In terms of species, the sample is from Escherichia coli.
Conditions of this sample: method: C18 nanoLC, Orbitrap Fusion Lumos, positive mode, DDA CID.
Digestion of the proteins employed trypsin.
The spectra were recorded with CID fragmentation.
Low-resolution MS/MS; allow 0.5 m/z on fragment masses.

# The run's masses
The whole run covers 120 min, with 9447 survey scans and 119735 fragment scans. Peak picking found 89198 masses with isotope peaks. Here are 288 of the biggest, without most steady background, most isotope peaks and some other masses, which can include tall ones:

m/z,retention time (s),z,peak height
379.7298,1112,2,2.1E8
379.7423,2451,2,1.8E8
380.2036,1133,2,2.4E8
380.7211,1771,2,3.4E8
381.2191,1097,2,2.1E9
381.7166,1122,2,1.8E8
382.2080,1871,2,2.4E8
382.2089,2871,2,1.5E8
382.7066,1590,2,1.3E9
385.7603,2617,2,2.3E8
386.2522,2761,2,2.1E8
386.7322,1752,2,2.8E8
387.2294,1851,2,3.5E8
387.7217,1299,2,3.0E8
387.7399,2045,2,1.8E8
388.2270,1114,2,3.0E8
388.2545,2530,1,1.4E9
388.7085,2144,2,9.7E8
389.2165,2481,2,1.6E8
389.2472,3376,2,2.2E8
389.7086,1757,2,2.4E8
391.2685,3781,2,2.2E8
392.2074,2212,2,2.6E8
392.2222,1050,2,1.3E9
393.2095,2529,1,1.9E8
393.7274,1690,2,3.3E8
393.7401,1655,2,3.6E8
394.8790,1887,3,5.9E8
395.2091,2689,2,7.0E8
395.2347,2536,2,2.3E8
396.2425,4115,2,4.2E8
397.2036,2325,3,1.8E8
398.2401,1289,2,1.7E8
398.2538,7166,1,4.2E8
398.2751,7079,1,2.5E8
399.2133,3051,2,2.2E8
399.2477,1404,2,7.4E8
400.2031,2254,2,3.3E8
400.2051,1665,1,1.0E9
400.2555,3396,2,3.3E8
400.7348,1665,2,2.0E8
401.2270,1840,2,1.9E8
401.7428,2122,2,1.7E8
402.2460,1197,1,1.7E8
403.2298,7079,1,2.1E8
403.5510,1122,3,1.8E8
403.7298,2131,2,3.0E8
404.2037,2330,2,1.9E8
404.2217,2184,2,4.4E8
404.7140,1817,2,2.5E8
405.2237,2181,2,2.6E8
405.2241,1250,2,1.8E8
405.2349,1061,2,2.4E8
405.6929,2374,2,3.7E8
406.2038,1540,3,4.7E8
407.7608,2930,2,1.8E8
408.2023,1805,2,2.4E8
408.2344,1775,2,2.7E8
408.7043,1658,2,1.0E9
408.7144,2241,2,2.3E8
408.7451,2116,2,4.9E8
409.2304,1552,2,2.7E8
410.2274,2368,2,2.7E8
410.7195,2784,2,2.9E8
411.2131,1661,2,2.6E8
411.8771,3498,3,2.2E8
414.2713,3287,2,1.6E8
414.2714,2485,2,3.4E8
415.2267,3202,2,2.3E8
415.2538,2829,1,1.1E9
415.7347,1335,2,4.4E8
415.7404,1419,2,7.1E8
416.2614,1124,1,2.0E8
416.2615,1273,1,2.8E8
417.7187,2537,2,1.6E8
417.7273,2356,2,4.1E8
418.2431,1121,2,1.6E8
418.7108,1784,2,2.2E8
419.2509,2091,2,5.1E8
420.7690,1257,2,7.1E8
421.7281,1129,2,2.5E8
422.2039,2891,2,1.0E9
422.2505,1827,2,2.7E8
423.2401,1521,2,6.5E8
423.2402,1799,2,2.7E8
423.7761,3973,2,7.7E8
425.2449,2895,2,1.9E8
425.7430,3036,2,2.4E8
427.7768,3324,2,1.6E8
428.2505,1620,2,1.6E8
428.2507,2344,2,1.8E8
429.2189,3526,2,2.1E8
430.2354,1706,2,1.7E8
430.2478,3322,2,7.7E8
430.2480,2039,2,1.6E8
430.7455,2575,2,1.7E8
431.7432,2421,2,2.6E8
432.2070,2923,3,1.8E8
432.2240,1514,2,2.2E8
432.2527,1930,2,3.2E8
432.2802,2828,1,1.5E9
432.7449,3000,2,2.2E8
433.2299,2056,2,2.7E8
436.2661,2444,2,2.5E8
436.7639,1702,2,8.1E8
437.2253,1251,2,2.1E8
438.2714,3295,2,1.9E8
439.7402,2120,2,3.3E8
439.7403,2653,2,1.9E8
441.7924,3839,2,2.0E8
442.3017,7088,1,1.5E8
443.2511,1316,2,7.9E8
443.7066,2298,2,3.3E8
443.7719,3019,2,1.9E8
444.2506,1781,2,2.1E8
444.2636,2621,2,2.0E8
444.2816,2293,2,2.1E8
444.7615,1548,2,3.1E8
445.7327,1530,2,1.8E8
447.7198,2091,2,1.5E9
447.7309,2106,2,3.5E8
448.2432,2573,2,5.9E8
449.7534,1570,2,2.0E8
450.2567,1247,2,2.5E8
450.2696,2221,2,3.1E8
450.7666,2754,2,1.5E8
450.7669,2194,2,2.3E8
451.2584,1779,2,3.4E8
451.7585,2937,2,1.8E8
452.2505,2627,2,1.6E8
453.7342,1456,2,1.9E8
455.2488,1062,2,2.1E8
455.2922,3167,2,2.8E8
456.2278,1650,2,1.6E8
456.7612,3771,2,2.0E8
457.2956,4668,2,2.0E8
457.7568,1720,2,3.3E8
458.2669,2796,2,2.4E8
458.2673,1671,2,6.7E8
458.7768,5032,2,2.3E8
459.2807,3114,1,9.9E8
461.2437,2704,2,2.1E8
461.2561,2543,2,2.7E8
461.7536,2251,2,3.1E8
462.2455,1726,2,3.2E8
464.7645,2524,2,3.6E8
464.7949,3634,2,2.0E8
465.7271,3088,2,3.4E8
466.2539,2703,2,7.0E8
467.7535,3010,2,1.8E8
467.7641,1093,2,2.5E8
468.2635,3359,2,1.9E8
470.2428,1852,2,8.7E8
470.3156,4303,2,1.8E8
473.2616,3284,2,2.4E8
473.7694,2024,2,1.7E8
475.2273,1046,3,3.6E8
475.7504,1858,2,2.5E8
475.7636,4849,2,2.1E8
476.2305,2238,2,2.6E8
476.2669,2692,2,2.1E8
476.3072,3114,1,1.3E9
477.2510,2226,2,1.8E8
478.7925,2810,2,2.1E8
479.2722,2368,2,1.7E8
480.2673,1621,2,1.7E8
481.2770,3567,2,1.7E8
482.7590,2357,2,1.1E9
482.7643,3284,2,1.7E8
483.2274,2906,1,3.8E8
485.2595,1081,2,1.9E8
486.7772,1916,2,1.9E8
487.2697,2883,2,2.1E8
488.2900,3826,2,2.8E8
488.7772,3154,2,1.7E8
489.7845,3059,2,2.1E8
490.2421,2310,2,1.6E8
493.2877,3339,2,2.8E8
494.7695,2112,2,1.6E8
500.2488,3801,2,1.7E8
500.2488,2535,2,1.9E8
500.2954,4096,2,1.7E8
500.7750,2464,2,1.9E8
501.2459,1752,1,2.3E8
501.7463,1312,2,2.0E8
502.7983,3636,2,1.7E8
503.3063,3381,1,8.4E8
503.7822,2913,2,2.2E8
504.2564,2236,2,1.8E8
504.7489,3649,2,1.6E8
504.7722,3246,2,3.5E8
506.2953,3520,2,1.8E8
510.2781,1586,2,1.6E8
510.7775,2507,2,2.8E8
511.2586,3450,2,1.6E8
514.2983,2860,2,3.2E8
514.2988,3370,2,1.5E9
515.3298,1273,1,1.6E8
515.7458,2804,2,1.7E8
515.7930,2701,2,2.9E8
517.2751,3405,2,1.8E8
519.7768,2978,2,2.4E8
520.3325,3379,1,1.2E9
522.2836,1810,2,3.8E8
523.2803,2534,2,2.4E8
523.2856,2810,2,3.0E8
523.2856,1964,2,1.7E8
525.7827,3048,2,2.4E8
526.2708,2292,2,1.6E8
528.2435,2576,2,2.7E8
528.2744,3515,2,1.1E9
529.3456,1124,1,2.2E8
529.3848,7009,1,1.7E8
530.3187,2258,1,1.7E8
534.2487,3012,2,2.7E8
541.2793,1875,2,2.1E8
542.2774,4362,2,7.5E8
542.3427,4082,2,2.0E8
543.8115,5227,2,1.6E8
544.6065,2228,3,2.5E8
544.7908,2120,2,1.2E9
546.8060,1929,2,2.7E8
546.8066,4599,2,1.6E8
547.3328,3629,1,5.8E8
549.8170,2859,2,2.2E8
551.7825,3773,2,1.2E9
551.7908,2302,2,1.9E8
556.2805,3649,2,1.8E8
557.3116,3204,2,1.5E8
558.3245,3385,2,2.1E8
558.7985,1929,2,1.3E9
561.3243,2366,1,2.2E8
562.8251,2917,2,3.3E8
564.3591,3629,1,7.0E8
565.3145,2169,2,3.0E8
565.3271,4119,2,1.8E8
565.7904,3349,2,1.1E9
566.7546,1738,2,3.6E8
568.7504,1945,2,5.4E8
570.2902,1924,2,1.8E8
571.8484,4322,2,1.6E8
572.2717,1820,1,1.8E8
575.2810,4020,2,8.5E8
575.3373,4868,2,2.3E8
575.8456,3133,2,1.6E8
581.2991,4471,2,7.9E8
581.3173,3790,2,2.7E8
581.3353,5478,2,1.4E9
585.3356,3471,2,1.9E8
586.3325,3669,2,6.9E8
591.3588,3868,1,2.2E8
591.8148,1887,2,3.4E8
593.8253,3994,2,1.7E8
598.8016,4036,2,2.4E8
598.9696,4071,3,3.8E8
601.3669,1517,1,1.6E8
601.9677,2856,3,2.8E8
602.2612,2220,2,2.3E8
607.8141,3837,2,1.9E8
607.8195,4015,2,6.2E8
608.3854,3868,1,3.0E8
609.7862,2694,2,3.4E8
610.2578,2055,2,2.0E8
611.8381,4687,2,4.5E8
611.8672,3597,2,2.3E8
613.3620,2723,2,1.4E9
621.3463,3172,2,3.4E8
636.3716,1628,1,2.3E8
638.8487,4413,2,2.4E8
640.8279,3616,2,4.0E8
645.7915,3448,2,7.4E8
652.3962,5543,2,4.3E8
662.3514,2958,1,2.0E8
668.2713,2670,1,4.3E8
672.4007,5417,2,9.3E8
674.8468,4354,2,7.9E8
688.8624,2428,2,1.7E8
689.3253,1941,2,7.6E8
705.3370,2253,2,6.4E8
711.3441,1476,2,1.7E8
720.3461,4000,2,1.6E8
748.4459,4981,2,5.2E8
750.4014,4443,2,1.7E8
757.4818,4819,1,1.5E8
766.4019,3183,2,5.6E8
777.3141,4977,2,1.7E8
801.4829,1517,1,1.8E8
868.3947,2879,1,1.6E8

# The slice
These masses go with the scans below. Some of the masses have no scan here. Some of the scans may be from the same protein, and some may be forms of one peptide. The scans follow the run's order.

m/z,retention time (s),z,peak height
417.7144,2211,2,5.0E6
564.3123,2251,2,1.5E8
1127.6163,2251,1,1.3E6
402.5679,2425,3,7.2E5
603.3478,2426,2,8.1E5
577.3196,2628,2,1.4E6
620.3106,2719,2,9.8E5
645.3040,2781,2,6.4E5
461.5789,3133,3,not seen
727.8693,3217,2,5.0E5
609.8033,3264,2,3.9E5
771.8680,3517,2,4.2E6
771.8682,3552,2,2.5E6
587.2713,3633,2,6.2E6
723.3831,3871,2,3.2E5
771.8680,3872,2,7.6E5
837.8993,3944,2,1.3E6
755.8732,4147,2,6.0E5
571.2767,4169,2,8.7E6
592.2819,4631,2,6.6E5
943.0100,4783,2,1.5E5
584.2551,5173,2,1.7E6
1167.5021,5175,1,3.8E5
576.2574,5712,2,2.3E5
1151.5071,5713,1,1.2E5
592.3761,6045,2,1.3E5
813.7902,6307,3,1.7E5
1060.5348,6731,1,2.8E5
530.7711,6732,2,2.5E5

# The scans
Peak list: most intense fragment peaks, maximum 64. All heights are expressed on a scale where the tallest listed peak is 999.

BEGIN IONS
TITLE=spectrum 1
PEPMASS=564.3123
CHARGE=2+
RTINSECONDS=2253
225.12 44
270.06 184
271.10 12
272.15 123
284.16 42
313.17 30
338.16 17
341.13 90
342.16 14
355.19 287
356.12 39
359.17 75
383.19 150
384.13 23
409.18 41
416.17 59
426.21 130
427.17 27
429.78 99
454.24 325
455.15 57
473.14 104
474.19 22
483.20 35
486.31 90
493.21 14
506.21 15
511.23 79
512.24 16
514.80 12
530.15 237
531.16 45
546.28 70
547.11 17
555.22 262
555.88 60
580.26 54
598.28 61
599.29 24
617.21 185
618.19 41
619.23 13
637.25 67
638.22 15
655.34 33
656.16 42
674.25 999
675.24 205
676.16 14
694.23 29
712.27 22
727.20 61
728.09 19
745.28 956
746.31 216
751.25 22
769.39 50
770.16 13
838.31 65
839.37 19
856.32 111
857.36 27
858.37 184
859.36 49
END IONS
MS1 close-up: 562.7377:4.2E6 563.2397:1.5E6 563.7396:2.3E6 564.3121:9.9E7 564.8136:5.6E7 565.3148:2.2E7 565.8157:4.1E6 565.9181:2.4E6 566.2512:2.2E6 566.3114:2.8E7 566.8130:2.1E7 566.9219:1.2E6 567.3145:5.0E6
Fragment matches:
ion	m/z
y2	272.15
y3	359.17
y4	416.17
y5	473.14
y6	530.15
y7	617.21
y8	674.25
y9	745.28
y10	858.37
y10 2+	429.78
y11 2+	486.31
b3	270.06
b4	383.19
b5	454.24
b6	511.23
b7	598.28
b8	655.34
b9	712.27
b10	769.39
b11	856.32
y3-H2O	341.13
y8-H2O	656.16
y9-H2O	727.20
b6-H2O	493.21
b7-H2O	580.26
b8-H2O	637.25
b9-H2O	694.23
b10-H2O	751.25
b11-H2O	838.31
a4	355.19
a5	426.21
precursor-H2O 2+	555.22
b4 isotope	384.13
y5 isotope	474.19
y6 isotope	531.16
y7 isotope	618.19
b8-H2O isotope	638.22
y8 isotope	675.24
y9-H2O isotope	728.09
y9 isotope	746.31
b11-H2O isotope	839.37
b11 isotope	857.36
y10 isotope	859.36
Matches:
  VGLIAGSGGGSPR (99%)
Source protein: 3-oxoacyl-[acyl-carrier-protein] synthase 1 (fabB, P0A953)

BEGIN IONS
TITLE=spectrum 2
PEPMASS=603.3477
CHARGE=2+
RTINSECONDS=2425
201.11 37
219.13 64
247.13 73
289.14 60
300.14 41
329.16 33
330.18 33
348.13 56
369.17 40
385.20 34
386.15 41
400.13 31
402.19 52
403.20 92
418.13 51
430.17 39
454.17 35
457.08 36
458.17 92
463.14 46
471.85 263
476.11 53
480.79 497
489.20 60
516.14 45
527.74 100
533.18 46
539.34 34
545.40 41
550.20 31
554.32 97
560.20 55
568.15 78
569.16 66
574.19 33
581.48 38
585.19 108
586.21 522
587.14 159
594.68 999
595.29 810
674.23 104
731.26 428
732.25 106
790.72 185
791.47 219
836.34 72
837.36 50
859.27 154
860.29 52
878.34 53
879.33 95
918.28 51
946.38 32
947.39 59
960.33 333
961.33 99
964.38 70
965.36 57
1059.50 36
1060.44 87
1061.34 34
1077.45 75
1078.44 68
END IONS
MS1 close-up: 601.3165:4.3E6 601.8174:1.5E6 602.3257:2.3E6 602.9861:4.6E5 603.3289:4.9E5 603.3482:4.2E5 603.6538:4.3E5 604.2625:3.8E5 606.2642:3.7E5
Fragment matches:
ion	m/z
y5	574.19
y7	836.34
y8	964.38
y9	1077.45
y9 2+	539.34
b4	533.18
y8-NH3	947.39
y9-NH3	1060.44
b4-NH3	516.14
precursor-H2O 2+	594.68
precursor-NH3 2+	595.29
y9-NH3 isotope	1061.34
Matches:
  KLQYVNEALK (98%)
Source protein: Glutathione S-transferase GstA (gstA, P0A9D3)

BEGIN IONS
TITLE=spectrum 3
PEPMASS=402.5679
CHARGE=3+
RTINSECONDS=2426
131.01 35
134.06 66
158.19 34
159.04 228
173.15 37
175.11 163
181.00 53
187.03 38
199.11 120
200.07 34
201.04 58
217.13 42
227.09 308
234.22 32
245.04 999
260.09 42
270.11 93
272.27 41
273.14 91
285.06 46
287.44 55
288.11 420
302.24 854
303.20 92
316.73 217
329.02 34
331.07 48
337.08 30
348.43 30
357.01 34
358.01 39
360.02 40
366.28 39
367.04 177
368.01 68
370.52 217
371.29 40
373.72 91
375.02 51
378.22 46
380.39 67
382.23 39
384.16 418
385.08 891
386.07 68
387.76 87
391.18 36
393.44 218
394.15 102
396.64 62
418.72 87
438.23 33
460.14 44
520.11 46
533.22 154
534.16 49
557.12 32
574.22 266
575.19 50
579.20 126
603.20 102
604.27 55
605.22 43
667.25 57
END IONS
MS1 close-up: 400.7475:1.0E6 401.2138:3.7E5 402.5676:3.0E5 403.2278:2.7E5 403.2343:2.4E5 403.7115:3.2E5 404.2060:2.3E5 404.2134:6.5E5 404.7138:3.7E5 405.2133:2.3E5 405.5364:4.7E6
Fragment matches:
ion	m/z
y2	260.09
y3	331.07
y4	460.14
y5	574.22
y5 2+	288.11
y7 2+	418.72
b4	533.22
b5 2+	316.73
b6 2+	373.72
b4 isotope	534.16
y5 isotope	575.19
Matches:
  KLQYVNEALK (90%)
Source protein: Glutathione S-transferase GstA (gstA, P0A9D3)

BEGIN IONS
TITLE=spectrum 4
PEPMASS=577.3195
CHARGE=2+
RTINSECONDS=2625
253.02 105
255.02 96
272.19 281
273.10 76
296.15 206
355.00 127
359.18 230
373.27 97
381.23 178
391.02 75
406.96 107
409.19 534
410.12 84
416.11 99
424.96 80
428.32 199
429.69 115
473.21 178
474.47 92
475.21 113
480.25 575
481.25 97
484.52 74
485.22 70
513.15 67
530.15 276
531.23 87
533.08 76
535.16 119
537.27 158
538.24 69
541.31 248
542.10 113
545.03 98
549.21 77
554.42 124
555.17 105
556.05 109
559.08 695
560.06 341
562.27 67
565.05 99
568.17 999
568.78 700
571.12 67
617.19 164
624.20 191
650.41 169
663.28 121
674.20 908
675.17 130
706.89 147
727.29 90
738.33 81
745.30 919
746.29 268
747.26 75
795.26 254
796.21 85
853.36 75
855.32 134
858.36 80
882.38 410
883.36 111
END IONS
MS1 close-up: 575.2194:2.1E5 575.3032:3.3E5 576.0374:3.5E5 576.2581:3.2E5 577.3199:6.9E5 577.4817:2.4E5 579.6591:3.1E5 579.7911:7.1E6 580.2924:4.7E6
Against scan 1, the neutral mass is about 26.01 Da heavier. Recurring here: scan 1's y4, y5, y6, y7, y8, y9, y10 and y10 2+. Moved by the same mass: that scan's b3 to 296.15, b4 to 409.19, b5 to 480.25, b6 to 537.27, b7 to 624.20.
Fragment matches:
ion	m/z
y2	272.19
y3	359.18
y4	416.11
y5	473.21
y6	530.15
y7	617.19
y8	674.20
y9	745.30
y9 2+	373.27
y10	858.36
y10 2+	429.69
b3	296.15
b4	409.19
b5	480.25
b6	537.27
b7	624.20
b9	738.33
b10	795.26
b11	882.38
y6-NH3	513.15
y9-H2O	727.29
b8-H2O	663.28
a4	381.23
precursor-H2O 2+	568.17
b4 isotope	410.12
b5 isotope	481.25
y6 isotope	531.23
b6 isotope	538.24
y8 isotope	675.17
y9 isotope	746.29
b10 isotope	796.21
b11 isotope	883.36
Matches:
  [Delta:H(2)C(2)]-VGLIAGSGGGSPR (90%)
Source protein: 3-oxoacyl-[acyl-carrier-protein] synthase 1 (fabB, P0A953)

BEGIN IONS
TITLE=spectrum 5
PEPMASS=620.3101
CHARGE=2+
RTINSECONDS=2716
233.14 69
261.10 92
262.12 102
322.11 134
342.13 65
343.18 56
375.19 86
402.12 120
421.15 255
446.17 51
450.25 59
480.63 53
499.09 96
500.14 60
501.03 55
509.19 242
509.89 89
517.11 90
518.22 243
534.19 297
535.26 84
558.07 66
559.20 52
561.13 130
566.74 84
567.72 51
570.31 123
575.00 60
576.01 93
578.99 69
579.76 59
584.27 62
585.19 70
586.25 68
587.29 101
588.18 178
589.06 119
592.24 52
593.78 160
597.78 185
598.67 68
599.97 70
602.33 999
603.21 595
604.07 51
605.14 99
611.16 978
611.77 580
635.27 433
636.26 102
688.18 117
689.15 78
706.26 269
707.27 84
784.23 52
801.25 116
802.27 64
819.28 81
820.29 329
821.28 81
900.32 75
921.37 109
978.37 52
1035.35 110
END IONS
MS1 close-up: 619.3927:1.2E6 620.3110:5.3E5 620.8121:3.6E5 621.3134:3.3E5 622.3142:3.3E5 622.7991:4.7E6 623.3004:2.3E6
Fragment matches:
ion	m/z
y2	322.11
y3	421.15
y5	635.27
y7	820.29
y8	921.37
y9	978.37
y10	1035.35
y10 2+	518.22
b3	262.12
b7	605.14
b9	819.28
b5-H2O	402.12
b7-NH3	588.18
b8-H2O	688.18
b9-H2O	801.25
b10-H2O	900.32
b6-NH3 or y4-NH3	517.11
y4 or b6	534.19
b8 or y6	706.26
precursor-H2O 2+	611.16
y5 isotope	636.26
y7 isotope	821.28
Matches:
  GFGGTNATLVM[Oxidation]R (99%)
Source protein: 3-oxoacyl-[acyl-carrier-protein] synthase 1 (fabB, P0A953)

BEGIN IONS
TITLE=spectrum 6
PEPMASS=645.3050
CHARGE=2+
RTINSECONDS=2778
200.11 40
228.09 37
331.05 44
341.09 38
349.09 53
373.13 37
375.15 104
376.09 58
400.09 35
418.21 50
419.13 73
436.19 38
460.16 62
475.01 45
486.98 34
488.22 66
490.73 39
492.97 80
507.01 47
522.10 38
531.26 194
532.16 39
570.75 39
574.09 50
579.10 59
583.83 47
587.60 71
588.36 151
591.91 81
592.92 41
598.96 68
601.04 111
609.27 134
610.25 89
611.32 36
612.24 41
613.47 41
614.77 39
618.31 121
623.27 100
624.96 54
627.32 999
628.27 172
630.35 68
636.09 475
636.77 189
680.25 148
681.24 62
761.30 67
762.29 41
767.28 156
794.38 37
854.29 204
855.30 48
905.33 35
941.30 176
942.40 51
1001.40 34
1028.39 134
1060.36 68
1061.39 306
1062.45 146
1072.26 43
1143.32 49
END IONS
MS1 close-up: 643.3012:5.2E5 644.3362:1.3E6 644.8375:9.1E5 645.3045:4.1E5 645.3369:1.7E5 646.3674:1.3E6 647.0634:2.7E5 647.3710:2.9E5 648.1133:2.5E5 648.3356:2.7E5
Fragment matches:
ion	m/z
y4	460.16
y5	623.27
y6	680.25
y7	767.28
y8	854.29
y10	1028.39
y11 2+	588.36
b4	349.09
b5	436.19
b11	1072.26
b12	1143.32
y2-H2O	200.11
y7-H2O 2+	375.15
b5-H2O	418.21
y9 or b10-H2O	941.30
precursor-H2O 2+	636.09
y6 isotope	681.24
y8 isotope	855.30
Matches:
  GGFSSSSGYELAK (99%)
Source protein: HTH-type transcriptional regulator EbgR (ebgR, P06846)

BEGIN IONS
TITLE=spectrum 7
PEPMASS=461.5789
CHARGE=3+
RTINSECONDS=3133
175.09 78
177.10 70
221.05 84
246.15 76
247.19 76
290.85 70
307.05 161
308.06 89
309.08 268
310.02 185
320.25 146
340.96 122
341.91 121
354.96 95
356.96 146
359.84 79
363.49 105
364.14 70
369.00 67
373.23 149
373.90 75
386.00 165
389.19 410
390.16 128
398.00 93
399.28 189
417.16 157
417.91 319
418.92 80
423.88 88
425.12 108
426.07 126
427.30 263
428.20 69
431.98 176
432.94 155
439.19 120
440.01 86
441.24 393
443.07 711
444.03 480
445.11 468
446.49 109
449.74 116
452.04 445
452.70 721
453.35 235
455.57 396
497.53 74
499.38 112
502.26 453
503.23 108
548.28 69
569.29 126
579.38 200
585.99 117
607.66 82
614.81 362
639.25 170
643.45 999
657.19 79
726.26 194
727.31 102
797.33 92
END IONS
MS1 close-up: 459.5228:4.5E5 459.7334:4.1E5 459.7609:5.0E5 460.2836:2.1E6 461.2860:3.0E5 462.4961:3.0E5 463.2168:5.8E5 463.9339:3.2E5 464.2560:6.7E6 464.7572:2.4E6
Fragment matches:
ion	m/z
y1	175.09
y3	389.19
y4	502.26
y5	639.25
y6	726.26
y7	797.33
y7 2+	399.28
y9 2+	499.38
y10 2+	579.38
y11 2+	614.81
y12 2+	643.45
b4	386.00
b7	657.19
b9 2+	441.24
b10 2+	497.53
b11 2+	548.28
y5 2+ or b7-H2O 2+	320.25
y3 isotope	390.16
y4 isotope	503.23
y6 isotope	727.31
Matches:
  PGAC[Carbamidomethyl]SLASHITLR (99%)
Source protein: Glutathione S-transferase GstA (gstA, P0A9D3)

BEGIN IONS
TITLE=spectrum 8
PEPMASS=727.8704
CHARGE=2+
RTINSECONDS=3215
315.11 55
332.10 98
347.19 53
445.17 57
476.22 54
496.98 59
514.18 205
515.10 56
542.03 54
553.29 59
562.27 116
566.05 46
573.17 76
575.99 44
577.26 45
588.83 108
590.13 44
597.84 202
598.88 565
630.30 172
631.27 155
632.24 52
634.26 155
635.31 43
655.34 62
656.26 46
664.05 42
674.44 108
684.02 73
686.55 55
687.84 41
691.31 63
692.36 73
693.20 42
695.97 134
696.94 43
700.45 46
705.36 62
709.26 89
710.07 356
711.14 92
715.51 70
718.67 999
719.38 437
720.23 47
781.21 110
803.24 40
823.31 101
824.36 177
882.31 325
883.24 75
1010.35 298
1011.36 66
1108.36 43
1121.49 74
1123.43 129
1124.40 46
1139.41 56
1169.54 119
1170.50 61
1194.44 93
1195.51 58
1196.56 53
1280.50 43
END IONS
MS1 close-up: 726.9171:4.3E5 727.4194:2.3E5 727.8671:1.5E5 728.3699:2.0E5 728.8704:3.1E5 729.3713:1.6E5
Fragment matches:
ion	m/z
y3	347.19
y4	476.22
y5	577.26
y6	634.26
y7	781.21
y8	882.31
y9	1010.35
y10	1123.43
y10 2+	562.27
y11	1194.44
y11 2+	597.84
b3	332.10
b4	445.17
b5	573.17
b10	1108.36
b12	1280.50
y11-H2O 2+	588.83
b3-NH3	315.11
b7-H2O	803.24
precursor-H2O 2+	718.67
y6 isotope	635.31
y8 isotope	883.24
y9 isotope	1011.36
y10 isotope	1124.40
y11 isotope	1195.51
Matches:
  FLALQTM[Oxidation]GTETAR (99%)
Source protein: Pimeloyl-[acyl-carrier protein] methyl ester esterase (bioH, P13001)

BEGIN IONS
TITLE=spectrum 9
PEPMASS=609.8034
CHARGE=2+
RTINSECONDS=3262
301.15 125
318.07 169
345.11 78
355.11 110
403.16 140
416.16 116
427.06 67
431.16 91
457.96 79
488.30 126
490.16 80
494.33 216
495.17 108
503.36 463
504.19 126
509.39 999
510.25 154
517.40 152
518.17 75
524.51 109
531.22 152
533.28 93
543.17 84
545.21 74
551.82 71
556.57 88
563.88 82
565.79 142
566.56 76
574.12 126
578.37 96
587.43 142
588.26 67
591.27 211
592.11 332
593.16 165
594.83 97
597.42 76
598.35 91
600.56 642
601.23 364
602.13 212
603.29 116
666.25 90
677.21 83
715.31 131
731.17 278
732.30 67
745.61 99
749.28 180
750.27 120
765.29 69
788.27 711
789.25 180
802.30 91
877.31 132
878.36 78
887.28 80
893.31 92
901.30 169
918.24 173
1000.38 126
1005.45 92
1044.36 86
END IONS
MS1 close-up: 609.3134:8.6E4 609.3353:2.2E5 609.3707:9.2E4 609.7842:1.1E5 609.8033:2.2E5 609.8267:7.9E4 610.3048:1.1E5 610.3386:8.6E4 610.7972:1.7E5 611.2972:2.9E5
Fragment matches:
ion	m/z
y3	301.15
y7	731.17
y8	788.27
y9	901.30
b3	318.07
b4	431.16
b5	488.30
b9	918.24
a4	403.16
precursor-H2O 2+	600.56
y7 isotope	732.30
Matches:
  IGFIGGEDEPGK (99%)
Source protein: HTH-type transcriptional regulator EbgR (ebgR, P06846)

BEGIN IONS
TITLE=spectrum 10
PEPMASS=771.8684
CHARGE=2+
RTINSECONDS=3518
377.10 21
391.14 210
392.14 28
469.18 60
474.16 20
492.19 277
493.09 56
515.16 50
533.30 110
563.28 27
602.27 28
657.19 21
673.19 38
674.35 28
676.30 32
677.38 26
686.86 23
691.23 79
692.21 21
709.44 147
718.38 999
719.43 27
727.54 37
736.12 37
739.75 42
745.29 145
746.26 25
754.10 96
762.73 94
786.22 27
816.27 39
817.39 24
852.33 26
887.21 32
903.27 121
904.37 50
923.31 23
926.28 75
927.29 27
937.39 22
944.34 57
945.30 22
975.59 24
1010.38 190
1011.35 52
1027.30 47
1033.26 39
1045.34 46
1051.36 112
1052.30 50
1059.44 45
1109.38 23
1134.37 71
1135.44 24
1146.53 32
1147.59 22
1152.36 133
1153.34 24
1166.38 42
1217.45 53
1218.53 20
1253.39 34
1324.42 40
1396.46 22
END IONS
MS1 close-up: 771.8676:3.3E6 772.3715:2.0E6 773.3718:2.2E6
Fragment matches: no assignments
Matches: no peptide assigned

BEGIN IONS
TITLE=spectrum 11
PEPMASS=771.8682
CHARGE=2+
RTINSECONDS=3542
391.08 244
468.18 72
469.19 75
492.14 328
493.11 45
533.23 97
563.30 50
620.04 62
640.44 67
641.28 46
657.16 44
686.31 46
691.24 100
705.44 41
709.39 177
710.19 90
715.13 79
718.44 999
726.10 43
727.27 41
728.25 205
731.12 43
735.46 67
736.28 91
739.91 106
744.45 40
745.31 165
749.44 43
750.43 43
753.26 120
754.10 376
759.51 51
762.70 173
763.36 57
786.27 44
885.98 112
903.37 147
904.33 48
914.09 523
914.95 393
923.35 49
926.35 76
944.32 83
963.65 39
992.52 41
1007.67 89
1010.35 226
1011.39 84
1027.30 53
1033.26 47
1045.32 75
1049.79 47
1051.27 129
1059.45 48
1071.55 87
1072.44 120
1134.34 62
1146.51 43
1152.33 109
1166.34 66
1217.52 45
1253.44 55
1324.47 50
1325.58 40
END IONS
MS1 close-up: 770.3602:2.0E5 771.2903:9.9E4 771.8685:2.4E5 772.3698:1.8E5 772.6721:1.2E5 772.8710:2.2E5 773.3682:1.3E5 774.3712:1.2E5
Fragment matches: no assignments
Matches: not identified

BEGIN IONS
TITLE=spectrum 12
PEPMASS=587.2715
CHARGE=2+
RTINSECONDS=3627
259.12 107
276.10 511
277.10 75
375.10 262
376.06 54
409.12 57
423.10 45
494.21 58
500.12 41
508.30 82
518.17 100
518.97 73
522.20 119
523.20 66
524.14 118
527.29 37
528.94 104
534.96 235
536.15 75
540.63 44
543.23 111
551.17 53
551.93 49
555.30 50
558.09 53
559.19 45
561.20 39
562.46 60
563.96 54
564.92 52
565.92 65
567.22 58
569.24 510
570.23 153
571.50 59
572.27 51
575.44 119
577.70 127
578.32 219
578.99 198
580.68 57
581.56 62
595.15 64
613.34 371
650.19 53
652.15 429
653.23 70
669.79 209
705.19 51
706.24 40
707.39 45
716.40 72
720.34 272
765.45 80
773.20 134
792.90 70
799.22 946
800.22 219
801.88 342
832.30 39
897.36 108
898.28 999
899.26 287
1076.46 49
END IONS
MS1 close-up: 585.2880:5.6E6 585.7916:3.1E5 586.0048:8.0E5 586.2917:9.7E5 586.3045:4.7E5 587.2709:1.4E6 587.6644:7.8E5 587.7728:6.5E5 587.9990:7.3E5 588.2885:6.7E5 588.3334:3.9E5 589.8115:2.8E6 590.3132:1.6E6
Fragment matches:
ion	m/z
y3	409.12
y4	524.14
y5	595.15
y6	652.15
y7	799.22
y8	898.28
b2	276.10
b3	375.10
b4	522.20
b6	650.19
b2-NH3	259.12
b5-H2O	561.20
a4	494.21
a5	551.17
precursor-H2O 2+	578.32
b3 isotope	376.06
y6 isotope	653.23
y7 isotope	800.22
y8 isotope	899.26
Matches:
  FQVFGADAM[Dioxidation]R (85%)
Source protein: 3-oxoacyl-[acyl-carrier-protein] synthase 1 (fabB, P0A953)

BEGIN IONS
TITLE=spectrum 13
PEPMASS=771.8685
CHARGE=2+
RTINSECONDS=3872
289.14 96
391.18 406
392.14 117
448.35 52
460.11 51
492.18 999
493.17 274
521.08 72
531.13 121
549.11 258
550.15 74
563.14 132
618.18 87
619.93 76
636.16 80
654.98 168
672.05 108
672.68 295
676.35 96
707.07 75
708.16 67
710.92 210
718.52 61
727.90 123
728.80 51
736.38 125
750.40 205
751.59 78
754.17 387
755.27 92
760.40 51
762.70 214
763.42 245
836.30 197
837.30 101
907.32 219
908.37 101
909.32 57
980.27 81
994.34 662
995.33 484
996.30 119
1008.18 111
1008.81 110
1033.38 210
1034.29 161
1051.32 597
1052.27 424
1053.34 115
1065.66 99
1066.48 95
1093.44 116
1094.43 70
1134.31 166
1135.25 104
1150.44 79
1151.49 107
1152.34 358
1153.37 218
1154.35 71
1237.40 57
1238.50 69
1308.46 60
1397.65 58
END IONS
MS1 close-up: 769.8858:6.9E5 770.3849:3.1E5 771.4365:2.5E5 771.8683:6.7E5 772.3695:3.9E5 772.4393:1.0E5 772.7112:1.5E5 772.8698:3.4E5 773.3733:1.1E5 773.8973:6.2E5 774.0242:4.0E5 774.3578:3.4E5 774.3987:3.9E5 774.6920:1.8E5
Fragment matches:
ion	m/z
y3	391.18
y4	492.18
y5	563.14
y6	676.35
y7	836.30
y8	907.32
y9	994.34
y10	1093.44
y11	1150.44
y12	1237.40
y13	1308.46
y13 2+	654.98
y14 2+	736.38
b6	549.11
b7	636.16
b8	707.07
b10	980.27
b11	1051.32
b12	1152.34
b6-H2O	531.13
b7-H2O	618.18
b11-H2O	1033.38
b12-H2O	1134.31
a6	521.08
precursor-H2O 2+	762.70
y3 isotope	392.14
y4 isotope	493.17
b6 isotope	550.15
y7 isotope	837.30
y8 isotope	908.37
y9 isotope	995.33
b11-H2O isotope	1034.29
b11 isotope	1052.27
y10 isotope	1094.43
b12-H2O isotope	1135.25
b12 isotope	1153.37
Matches:
  AM[Dioxidation]ASGVSAC[Carbamidomethyl]LATPFK (90%)
Source protein: 3-oxoacyl-[acyl-carrier-protein] synthase 1 (fabB, P0A953)

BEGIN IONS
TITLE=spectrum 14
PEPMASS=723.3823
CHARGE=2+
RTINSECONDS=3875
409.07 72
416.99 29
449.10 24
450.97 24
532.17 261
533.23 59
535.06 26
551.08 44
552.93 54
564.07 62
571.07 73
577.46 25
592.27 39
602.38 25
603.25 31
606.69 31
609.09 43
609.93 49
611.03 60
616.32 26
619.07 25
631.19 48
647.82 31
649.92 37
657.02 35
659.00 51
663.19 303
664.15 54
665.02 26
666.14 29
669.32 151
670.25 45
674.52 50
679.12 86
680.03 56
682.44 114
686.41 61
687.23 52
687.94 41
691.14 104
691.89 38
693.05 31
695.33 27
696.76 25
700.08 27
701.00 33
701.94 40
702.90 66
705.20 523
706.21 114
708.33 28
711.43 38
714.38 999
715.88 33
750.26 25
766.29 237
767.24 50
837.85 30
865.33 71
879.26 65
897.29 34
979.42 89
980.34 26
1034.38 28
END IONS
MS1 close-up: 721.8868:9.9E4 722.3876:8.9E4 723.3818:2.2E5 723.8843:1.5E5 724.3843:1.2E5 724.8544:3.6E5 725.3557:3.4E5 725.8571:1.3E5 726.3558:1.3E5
Fragment matches:
ion	m/z
y4	532.17
y5	679.12
y6	766.29
y7	865.33
y8	979.42
b4-H2O	449.10
b5-NH3	564.07
b6-NH3	663.19
b7-NH3	750.26
b8-NH3	897.29
precursor-H2O 2+	714.38
y4 isotope	533.23
b6-NH3 isotope	664.15
y8 isotope	980.34
Matches:
  QPLQNVSM[Oxidation]PFLR (99%)
Source protein: Pimeloyl-[acyl-carrier protein] methyl ester esterase (bioH, P13001)

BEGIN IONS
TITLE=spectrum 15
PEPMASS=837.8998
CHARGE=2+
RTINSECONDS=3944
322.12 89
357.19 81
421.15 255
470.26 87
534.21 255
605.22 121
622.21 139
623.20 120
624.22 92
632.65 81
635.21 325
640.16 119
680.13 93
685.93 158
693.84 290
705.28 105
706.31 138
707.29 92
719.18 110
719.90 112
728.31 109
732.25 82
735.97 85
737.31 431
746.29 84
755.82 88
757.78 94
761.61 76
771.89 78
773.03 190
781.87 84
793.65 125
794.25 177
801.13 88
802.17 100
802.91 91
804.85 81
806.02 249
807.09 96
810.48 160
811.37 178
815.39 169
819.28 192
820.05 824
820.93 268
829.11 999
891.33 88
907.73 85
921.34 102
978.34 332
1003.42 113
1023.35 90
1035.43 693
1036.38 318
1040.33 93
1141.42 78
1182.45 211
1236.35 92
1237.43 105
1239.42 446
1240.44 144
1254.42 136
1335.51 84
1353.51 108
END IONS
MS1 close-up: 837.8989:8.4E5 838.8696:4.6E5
Against scan 5, the neutral mass is about 435.18 Da heavier. Recurring here: that scan's y2, y3, y5, y8, y9 and y10. Moved by the same mass: that scan's b7 to 1040.33 (b11 here), b9 to 1254.42 (b13 here).
Fragment matches:
ion	m/z
y2	322.12
y3	421.15
y4	534.21
y5	635.21
y6	706.31
y8	921.34
y9	978.34
y10	1035.43
y11	1182.45
y12	1239.42
y13 2+	693.84
y14 2+	737.31
y15 2+	794.25
b6	640.16
b11	1040.33
b12	1141.42
b13	1254.42
b14	1353.51
b6-H2O	622.21
b7-NH3	680.13
b11-NH3	1023.35
b13-H2O	1236.35
b13-NH3	1237.43
b14-H2O	1335.51
precursor-H2O 2+	829.11
y10 isotope	1036.38
y12 isotope	1240.44
Matches:
  SNSFGFGGTNATLVM[Oxidation]R (99%)
Source protein: 3-oxoacyl-[acyl-carrier-protein] synthase 1 (fabB, P0A953)

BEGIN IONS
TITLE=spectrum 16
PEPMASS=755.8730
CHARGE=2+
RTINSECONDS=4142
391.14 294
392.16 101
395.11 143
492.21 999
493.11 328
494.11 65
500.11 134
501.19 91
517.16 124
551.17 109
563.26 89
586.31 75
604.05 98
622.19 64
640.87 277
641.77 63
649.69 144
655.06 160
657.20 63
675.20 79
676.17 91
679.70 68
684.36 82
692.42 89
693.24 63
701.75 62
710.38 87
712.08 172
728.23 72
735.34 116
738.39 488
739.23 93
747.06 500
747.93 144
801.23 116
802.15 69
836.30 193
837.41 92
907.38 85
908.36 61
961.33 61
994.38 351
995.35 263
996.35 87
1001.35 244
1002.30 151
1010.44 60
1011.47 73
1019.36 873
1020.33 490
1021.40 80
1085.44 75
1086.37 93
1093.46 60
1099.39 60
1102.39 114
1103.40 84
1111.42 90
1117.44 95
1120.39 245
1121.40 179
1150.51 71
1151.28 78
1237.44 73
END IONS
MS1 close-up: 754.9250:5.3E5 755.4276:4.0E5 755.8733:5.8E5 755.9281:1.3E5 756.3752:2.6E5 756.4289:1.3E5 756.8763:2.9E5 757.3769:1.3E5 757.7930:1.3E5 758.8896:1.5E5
Against scan 13, the neutral mass is about 31.99 Da lighter. Recurring here: scan 13's y5, y6, y7, y8, y9, y10, y11 and y12. Moved by the same mass: scan 13's b6 to 517.16, b7 to 604.05, b8 to 675.20, b11 to 1019.36, b12 to 1120.39.
Fragment matches:
ion	m/z
y3	391.14
y4	492.21
y5	563.26
y6	676.17
y7	836.30
y8	907.38
y9	994.38
y10	1093.46
y11	1150.51
y12	1237.44
b6	517.16
b7	604.05
b8	675.20
b11	1019.36
b12	1120.39
b7-H2O	586.31
b8-H2O	657.20
b11-H2O	1001.35
b12-H2O	1102.39
precursor-H2O 2+	747.06
y3 isotope	392.16
y4 isotope	493.11
y7 isotope	837.41
y8 isotope	908.36
y9 isotope	995.35
b11-H2O isotope	1002.30
b11 isotope	1020.33
b12-H2O isotope	1103.40
b12 isotope	1121.40
Matches:
  AMASGVSAC[Carbamidomethyl]LATPFK (99%)
Source protein: 3-oxoacyl-[acyl-carrier-protein] synthase 1 (fabB, P0A953)

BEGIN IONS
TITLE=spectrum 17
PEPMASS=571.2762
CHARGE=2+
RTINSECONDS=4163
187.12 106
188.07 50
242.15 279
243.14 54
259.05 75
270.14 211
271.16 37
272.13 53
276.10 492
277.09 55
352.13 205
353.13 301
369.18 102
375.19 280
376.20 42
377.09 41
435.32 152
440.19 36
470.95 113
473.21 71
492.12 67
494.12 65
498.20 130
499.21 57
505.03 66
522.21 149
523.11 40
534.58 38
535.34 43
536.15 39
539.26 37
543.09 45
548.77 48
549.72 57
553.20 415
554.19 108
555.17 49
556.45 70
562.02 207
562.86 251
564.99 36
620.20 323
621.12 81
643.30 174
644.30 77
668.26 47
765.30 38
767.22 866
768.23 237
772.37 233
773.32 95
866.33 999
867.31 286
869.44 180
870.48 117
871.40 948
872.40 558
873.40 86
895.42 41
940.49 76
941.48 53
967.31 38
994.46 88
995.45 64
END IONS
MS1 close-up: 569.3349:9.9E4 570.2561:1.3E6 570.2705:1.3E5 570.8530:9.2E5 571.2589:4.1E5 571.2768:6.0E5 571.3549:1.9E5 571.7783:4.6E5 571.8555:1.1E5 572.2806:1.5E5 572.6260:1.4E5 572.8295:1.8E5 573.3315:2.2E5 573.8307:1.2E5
Relative to scan 12, this peptide measures about 31.99 Da lighter. Shared peaks include scan 12's b2, b3 and b4. Shifted by that mass: that scan's y3 to 377.09, y4 to 492.12, y6 to 620.20, y7 to 767.22, y8 to 866.33.
Fragment matches:
ion	m/z
y3	377.09
y4	492.12
y6	620.20
y7	767.22
y8	866.33
y9	994.46
y9 2+	498.20
b2	276.10
b3	375.19
b4	522.21
b7	765.30
b9	967.31
b2-NH3	259.05
a4	494.12
b3 isotope	376.20
b4 isotope	523.11
y6 isotope	621.12
y7 isotope	768.23
y8 isotope	867.31
y9 isotope	995.45
Matches:
  FQVFGADAMR (99%)
Source protein: 3-oxoacyl-[acyl-carrier-protein] synthase 1 (fabB, P0A953)

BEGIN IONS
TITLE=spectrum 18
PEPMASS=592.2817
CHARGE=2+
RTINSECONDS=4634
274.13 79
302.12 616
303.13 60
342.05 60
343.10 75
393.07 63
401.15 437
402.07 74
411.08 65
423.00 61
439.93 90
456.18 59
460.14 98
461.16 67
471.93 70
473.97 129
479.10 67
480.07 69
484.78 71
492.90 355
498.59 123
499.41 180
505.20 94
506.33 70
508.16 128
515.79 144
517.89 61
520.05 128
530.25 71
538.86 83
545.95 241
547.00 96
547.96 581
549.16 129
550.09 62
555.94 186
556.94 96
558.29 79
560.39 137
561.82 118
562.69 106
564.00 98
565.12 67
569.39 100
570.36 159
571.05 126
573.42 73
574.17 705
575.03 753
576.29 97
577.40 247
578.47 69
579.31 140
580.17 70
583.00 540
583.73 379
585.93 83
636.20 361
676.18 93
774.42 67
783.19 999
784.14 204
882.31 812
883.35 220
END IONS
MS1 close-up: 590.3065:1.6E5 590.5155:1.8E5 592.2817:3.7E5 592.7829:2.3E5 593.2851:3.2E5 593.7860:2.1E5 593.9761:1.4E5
Fragment matches:
ion	m/z
y3	393.07
y4	508.16
y5	579.31
y6	636.20
y7	783.19
y8	882.31
b2	302.12
b3	401.15
b6	676.18
b4-H2O	530.25
b7-NH3	774.42
a2	274.13
precursor-H2O 2+	583.00
b3 isotope	402.07
y5 isotope	580.17
y7 isotope	784.14
y8 isotope	883.35
Matches:
  [Delta:H(2)C(2)]-FQVFGADAM[Oxidation]R (80%)
Source protein: 3-oxoacyl-[acyl-carrier-protein] synthase 1 (fabB, P0A953), if the peptide is right

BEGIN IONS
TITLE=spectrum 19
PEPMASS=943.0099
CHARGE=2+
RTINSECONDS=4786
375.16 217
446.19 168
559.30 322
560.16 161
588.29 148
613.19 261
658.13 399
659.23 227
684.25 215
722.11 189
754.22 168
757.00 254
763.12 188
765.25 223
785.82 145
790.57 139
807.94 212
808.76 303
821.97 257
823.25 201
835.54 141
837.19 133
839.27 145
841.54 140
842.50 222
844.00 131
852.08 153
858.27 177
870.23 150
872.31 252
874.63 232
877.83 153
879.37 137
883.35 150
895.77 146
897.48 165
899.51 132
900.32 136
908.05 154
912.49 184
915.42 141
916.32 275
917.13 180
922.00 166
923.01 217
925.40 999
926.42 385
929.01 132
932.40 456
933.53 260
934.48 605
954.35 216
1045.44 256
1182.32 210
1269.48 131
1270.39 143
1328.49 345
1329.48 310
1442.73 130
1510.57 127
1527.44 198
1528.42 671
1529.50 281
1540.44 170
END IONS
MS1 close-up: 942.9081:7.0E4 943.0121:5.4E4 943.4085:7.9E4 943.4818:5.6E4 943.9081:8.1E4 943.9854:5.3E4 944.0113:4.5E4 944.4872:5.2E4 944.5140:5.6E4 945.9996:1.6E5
Fragment matches:
ion	m/z
y3	375.16
y4	446.19
y5	559.30
y6	658.13
y8	915.42
y12	1328.49
y14	1528.42
y15 2+	808.76
b9	842.50
b15	1510.57
y8-H2O	897.48
y6 isotope	659.23
y12 isotope	1329.48
y14 isotope	1529.50
Matches:
  GIVSSIGNNQQEVLASLR (98%)
Source protein: 3-oxoacyl-[acyl-carrier-protein] synthase 1 (fabB, P0A953)

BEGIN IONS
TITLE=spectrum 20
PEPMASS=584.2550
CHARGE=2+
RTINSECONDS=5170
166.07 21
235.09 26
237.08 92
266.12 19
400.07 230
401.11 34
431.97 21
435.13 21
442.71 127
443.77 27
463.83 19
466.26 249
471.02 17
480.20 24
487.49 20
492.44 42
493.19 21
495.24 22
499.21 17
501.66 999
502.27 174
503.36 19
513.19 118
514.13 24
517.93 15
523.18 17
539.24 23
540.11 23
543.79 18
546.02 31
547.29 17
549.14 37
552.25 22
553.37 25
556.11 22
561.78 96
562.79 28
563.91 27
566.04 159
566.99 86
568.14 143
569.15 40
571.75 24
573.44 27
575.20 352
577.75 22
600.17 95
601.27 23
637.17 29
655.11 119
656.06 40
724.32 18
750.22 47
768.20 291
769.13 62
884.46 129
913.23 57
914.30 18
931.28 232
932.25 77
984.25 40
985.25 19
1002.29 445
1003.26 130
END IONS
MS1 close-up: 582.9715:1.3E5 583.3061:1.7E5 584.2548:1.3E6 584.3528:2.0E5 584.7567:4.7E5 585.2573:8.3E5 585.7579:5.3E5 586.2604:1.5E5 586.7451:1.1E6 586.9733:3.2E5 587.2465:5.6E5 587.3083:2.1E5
Fragment matches:
ion	m/z
y1	166.07
y2	237.08
y3	400.07
y4	513.19
y5	600.17
b5	568.14
b6	655.11
b7	768.20
b8	931.28
b9	1002.29
y4-H2O	495.24
b6-H2O	637.17
b7-H2O	750.22
b8-H2O	913.23
b9-H2O	984.25
a5	540.11
precursor-H2O 2+	575.20
y3 isotope	401.11
y4 isotope	514.13
b5 isotope	569.15
y5 isotope	601.27
b6 isotope	656.06
b7 isotope	769.13
b8 isotope	932.25
b9 isotope	1003.26
Matches:
  FM[Oxidation]SDASIYAF (99%)
Source protein: 3-oxoacyl-[acyl-carrier-protein] synthase 1 (fabB, P0A953)

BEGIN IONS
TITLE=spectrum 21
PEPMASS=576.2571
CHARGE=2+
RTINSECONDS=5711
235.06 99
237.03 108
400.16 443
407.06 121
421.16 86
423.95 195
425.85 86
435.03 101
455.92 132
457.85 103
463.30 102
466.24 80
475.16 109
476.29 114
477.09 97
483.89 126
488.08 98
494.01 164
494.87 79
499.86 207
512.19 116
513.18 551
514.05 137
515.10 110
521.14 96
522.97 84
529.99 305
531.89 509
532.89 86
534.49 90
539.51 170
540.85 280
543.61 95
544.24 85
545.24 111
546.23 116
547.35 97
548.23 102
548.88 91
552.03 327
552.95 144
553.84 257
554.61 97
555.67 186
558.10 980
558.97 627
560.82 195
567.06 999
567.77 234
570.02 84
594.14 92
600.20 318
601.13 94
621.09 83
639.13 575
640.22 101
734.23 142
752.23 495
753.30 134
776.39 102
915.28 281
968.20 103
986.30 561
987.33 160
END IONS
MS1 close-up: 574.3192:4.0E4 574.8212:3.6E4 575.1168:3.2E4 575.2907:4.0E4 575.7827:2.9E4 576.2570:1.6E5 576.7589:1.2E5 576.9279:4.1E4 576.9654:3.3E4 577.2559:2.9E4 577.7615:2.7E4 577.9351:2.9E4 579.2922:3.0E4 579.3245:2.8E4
Against scan 20, the neutral mass is about 16.00 Da lighter. Shared peaks include scan 20's y2, y3, y4 and y5. Moved by the same mass: scan 20's b5 to 552.03, b6 to 639.13, b7 to 752.23, b8 to 915.28, b9 to 986.30.
Fragment matches:
ion	m/z
y2	237.03
y3	400.16
y4	513.18
y5	600.20
b5	552.03
b6	639.13
b7	752.23
b8	915.28
b9	986.30
b6-H2O	621.09
b7-H2O	734.23
precursor-H2O 2+	567.06
y4 isotope	514.05
b5 isotope	552.95
y5 isotope	601.13
b6 isotope	640.22
b7 isotope	753.30
b9 isotope	987.33
Matches:
  FMSDASIYAF (99%)
Source protein: 3-oxoacyl-[acyl-carrier-protein] synthase 1 (fabB, P0A953)

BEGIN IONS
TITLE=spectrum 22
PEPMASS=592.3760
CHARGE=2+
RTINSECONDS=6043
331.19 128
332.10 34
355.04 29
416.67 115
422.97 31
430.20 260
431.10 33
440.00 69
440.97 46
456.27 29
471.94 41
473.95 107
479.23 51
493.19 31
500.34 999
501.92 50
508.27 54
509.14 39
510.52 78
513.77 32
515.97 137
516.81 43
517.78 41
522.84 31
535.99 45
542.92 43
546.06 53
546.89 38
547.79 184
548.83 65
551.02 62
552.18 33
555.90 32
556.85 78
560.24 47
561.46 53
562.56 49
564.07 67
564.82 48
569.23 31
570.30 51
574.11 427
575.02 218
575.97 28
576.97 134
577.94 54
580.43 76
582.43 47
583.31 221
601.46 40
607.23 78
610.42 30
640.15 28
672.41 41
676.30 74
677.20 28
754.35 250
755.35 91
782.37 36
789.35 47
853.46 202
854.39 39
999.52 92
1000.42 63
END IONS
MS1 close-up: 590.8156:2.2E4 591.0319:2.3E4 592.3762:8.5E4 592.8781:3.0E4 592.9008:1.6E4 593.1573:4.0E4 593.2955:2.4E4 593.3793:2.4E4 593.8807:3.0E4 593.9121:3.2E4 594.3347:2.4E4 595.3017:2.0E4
Fragment matches:
ion	m/z
y3	331.19
y4	430.20
y6	676.30
y7	789.35
y9	999.52
y9 2+	500.34
b5	508.27
b6	607.23
b7	754.35
b8	853.46
y5-NH3	560.24
y10-H2O 2+	547.79
precursor-H2O 2+	583.31
y4 isotope	431.10
y6 isotope	677.20
b7 isotope	755.35
b8 isotope	854.39
y9 isotope	1000.42
Matches:
  ALPLLVFVPSK (99%)
Source protein: HTH-type transcriptional regulator EbgR (ebgR, P06846)

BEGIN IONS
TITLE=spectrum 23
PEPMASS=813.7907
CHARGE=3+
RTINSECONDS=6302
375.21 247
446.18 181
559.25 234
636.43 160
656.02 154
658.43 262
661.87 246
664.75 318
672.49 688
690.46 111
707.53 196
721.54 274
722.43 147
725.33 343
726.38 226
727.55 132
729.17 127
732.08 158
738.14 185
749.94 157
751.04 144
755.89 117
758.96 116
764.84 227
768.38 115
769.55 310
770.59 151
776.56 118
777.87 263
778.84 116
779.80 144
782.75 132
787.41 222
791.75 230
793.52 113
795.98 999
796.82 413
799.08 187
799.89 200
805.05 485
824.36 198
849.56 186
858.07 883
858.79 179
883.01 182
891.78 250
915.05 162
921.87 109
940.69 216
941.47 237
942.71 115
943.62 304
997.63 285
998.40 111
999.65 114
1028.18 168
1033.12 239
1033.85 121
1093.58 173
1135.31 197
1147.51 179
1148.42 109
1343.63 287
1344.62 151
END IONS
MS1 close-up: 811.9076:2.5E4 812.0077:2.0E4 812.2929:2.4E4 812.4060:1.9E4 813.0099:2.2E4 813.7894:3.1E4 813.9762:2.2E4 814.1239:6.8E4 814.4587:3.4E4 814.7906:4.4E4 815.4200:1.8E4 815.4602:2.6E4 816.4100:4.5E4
Relative to scan 19, this peptide measures about 554.35 Da heavier. Shared peaks include scan 19's y3, y4, y5 and y6.
Fragment matches:
ion	m/z
y3	375.21
y4	446.18
y5	559.25
y6	658.43
y7	787.41
y11 2+	636.43
y12 2+	664.75
y13 2+	721.54
y14 2+	764.84
y16 2+	858.07
y19 2+	999.65
y20 2+	1028.18
y22 2+	1135.31
b8	725.33
b9	824.36
b18 2+	891.78
b20 2+	997.63
b21 2+	1033.12
Matches:
  AVITGLGIVSSIGNNQQEVLASLR (99%)
Source protein: 3-oxoacyl-[acyl-carrier-protein] synthase 1 (fabB, P0A953)

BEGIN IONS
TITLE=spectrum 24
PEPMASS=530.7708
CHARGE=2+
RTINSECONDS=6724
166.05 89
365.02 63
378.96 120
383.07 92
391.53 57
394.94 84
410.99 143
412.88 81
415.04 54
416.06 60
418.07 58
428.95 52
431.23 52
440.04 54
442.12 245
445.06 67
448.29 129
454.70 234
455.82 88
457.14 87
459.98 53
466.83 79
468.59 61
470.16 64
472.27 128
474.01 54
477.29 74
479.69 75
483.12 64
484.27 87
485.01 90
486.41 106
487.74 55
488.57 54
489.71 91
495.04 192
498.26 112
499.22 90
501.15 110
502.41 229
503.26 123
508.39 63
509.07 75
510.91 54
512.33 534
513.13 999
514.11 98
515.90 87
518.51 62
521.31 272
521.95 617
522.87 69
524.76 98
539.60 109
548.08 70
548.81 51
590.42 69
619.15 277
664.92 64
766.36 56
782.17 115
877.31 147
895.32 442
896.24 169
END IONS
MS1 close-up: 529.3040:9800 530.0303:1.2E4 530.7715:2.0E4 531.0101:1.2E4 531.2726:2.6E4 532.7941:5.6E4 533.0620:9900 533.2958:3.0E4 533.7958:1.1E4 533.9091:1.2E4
Fragment matches:
ion	m/z
y1	166.05
y3	442.12
y4	513.13
b5	548.08
b6	619.15
b7	782.17
b8	895.32
b4-H2O	415.04
b8-H2O	877.31
precursor-H2O 2+	521.95
y4 isotope	514.11
b8 isotope	896.24
Matches:
  FTIADAYLF (95%)
Source protein: Glutathione S-transferase GstA (gstA, P0A9D3)

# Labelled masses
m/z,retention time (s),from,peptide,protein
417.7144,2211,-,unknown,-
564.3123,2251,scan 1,VGLIAGSGGGSPR,fabB
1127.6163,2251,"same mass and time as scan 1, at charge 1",VGLIAGSGGGSPR,fabB
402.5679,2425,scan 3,KLQYVNEALK,gstA
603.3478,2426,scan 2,KLQYVNEALK,gstA
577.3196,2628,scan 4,[Delta:H(2)C(2)]-VGLIAGSGGGSPR,fabB
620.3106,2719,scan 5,GFGGTNATLVM[Oxidation]R,fabB
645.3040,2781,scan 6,GGFSSSSGYELAK,ebgR
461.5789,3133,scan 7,PGAC[Carbamidomethyl]SLASHITLR,gstA
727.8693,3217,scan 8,FLALQTM[Oxidation]GTETAR,bioH
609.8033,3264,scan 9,IGFIGGEDEPGK,ebgR
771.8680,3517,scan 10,unknown,-
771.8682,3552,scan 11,unknown,-
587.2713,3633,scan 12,FQVFGADAM[Dioxidation]R,fabB
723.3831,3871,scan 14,QPLQNVSM[Oxidation]PFLR,bioH
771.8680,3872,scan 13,AM[Dioxidation]ASGVSAC[Carbamidomethyl]LATPFK,fabB
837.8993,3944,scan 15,SNSFGFGGTNATLVM[Oxidation]R,fabB
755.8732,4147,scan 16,AMASGVSAC[Carbamidomethyl]LATPFK,fabB
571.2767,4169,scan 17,FQVFGADAMR,fabB
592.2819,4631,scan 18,[Delta:H(2)C(2)]-FQVFGADAM[Oxidation]R (uncertain),"fabB, if the peptide is right"
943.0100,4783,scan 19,GIVSSIGNNQQEVLASLR,fabB
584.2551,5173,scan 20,FM[Oxidation]SDASIYAF,fabB
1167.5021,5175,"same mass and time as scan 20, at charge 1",FM[Oxidation]SDASIYAF,fabB
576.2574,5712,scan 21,FMSDASIYAF,fabB
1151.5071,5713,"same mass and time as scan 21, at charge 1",FMSDASIYAF,fabB
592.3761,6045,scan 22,ALPLLVFVPSK,ebgR
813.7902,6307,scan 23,AVITGLGIVSSIGNNQQEVLASLR,fabB
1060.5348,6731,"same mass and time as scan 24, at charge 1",FTIADAYLF,gstA
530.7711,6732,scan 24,FTIADAYLF,gstA

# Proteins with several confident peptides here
- Scans 1, 4, 5, 12, 13, 15, 16, 17, 19, 20, 21 and 23: 8 peptides of 3-oxoacyl-[acyl-carrier-protein] synthase 1 (fabB, P0A953). These scans cover residues 4-27, 67-76, 99-121, 137-151 and 387-402 of its 406 residues. Scan 18 may belong here too.
- Scans 2, 3, 7 and 24: 3 peptides of Glutathione S-transferase GstA (gstA, P0A9D3). These scans cover residues 7-19, 132-141 and 151-159 of its 201 residues.
- Scans 6, 9 and 22: 3 peptides of HTH-type transcriptional regulator EbgR (ebgR, P06846). These scans cover residues 177-188, 214-226 and 309-319 of its 327 residues.
- Scans 8 and 14: 2 peptides of Pimeloyl-[acyl-carrier protein] methyl ester esterase (bioH, P13001). These scans cover residues 143-155 and 190-201 of its 256 residues.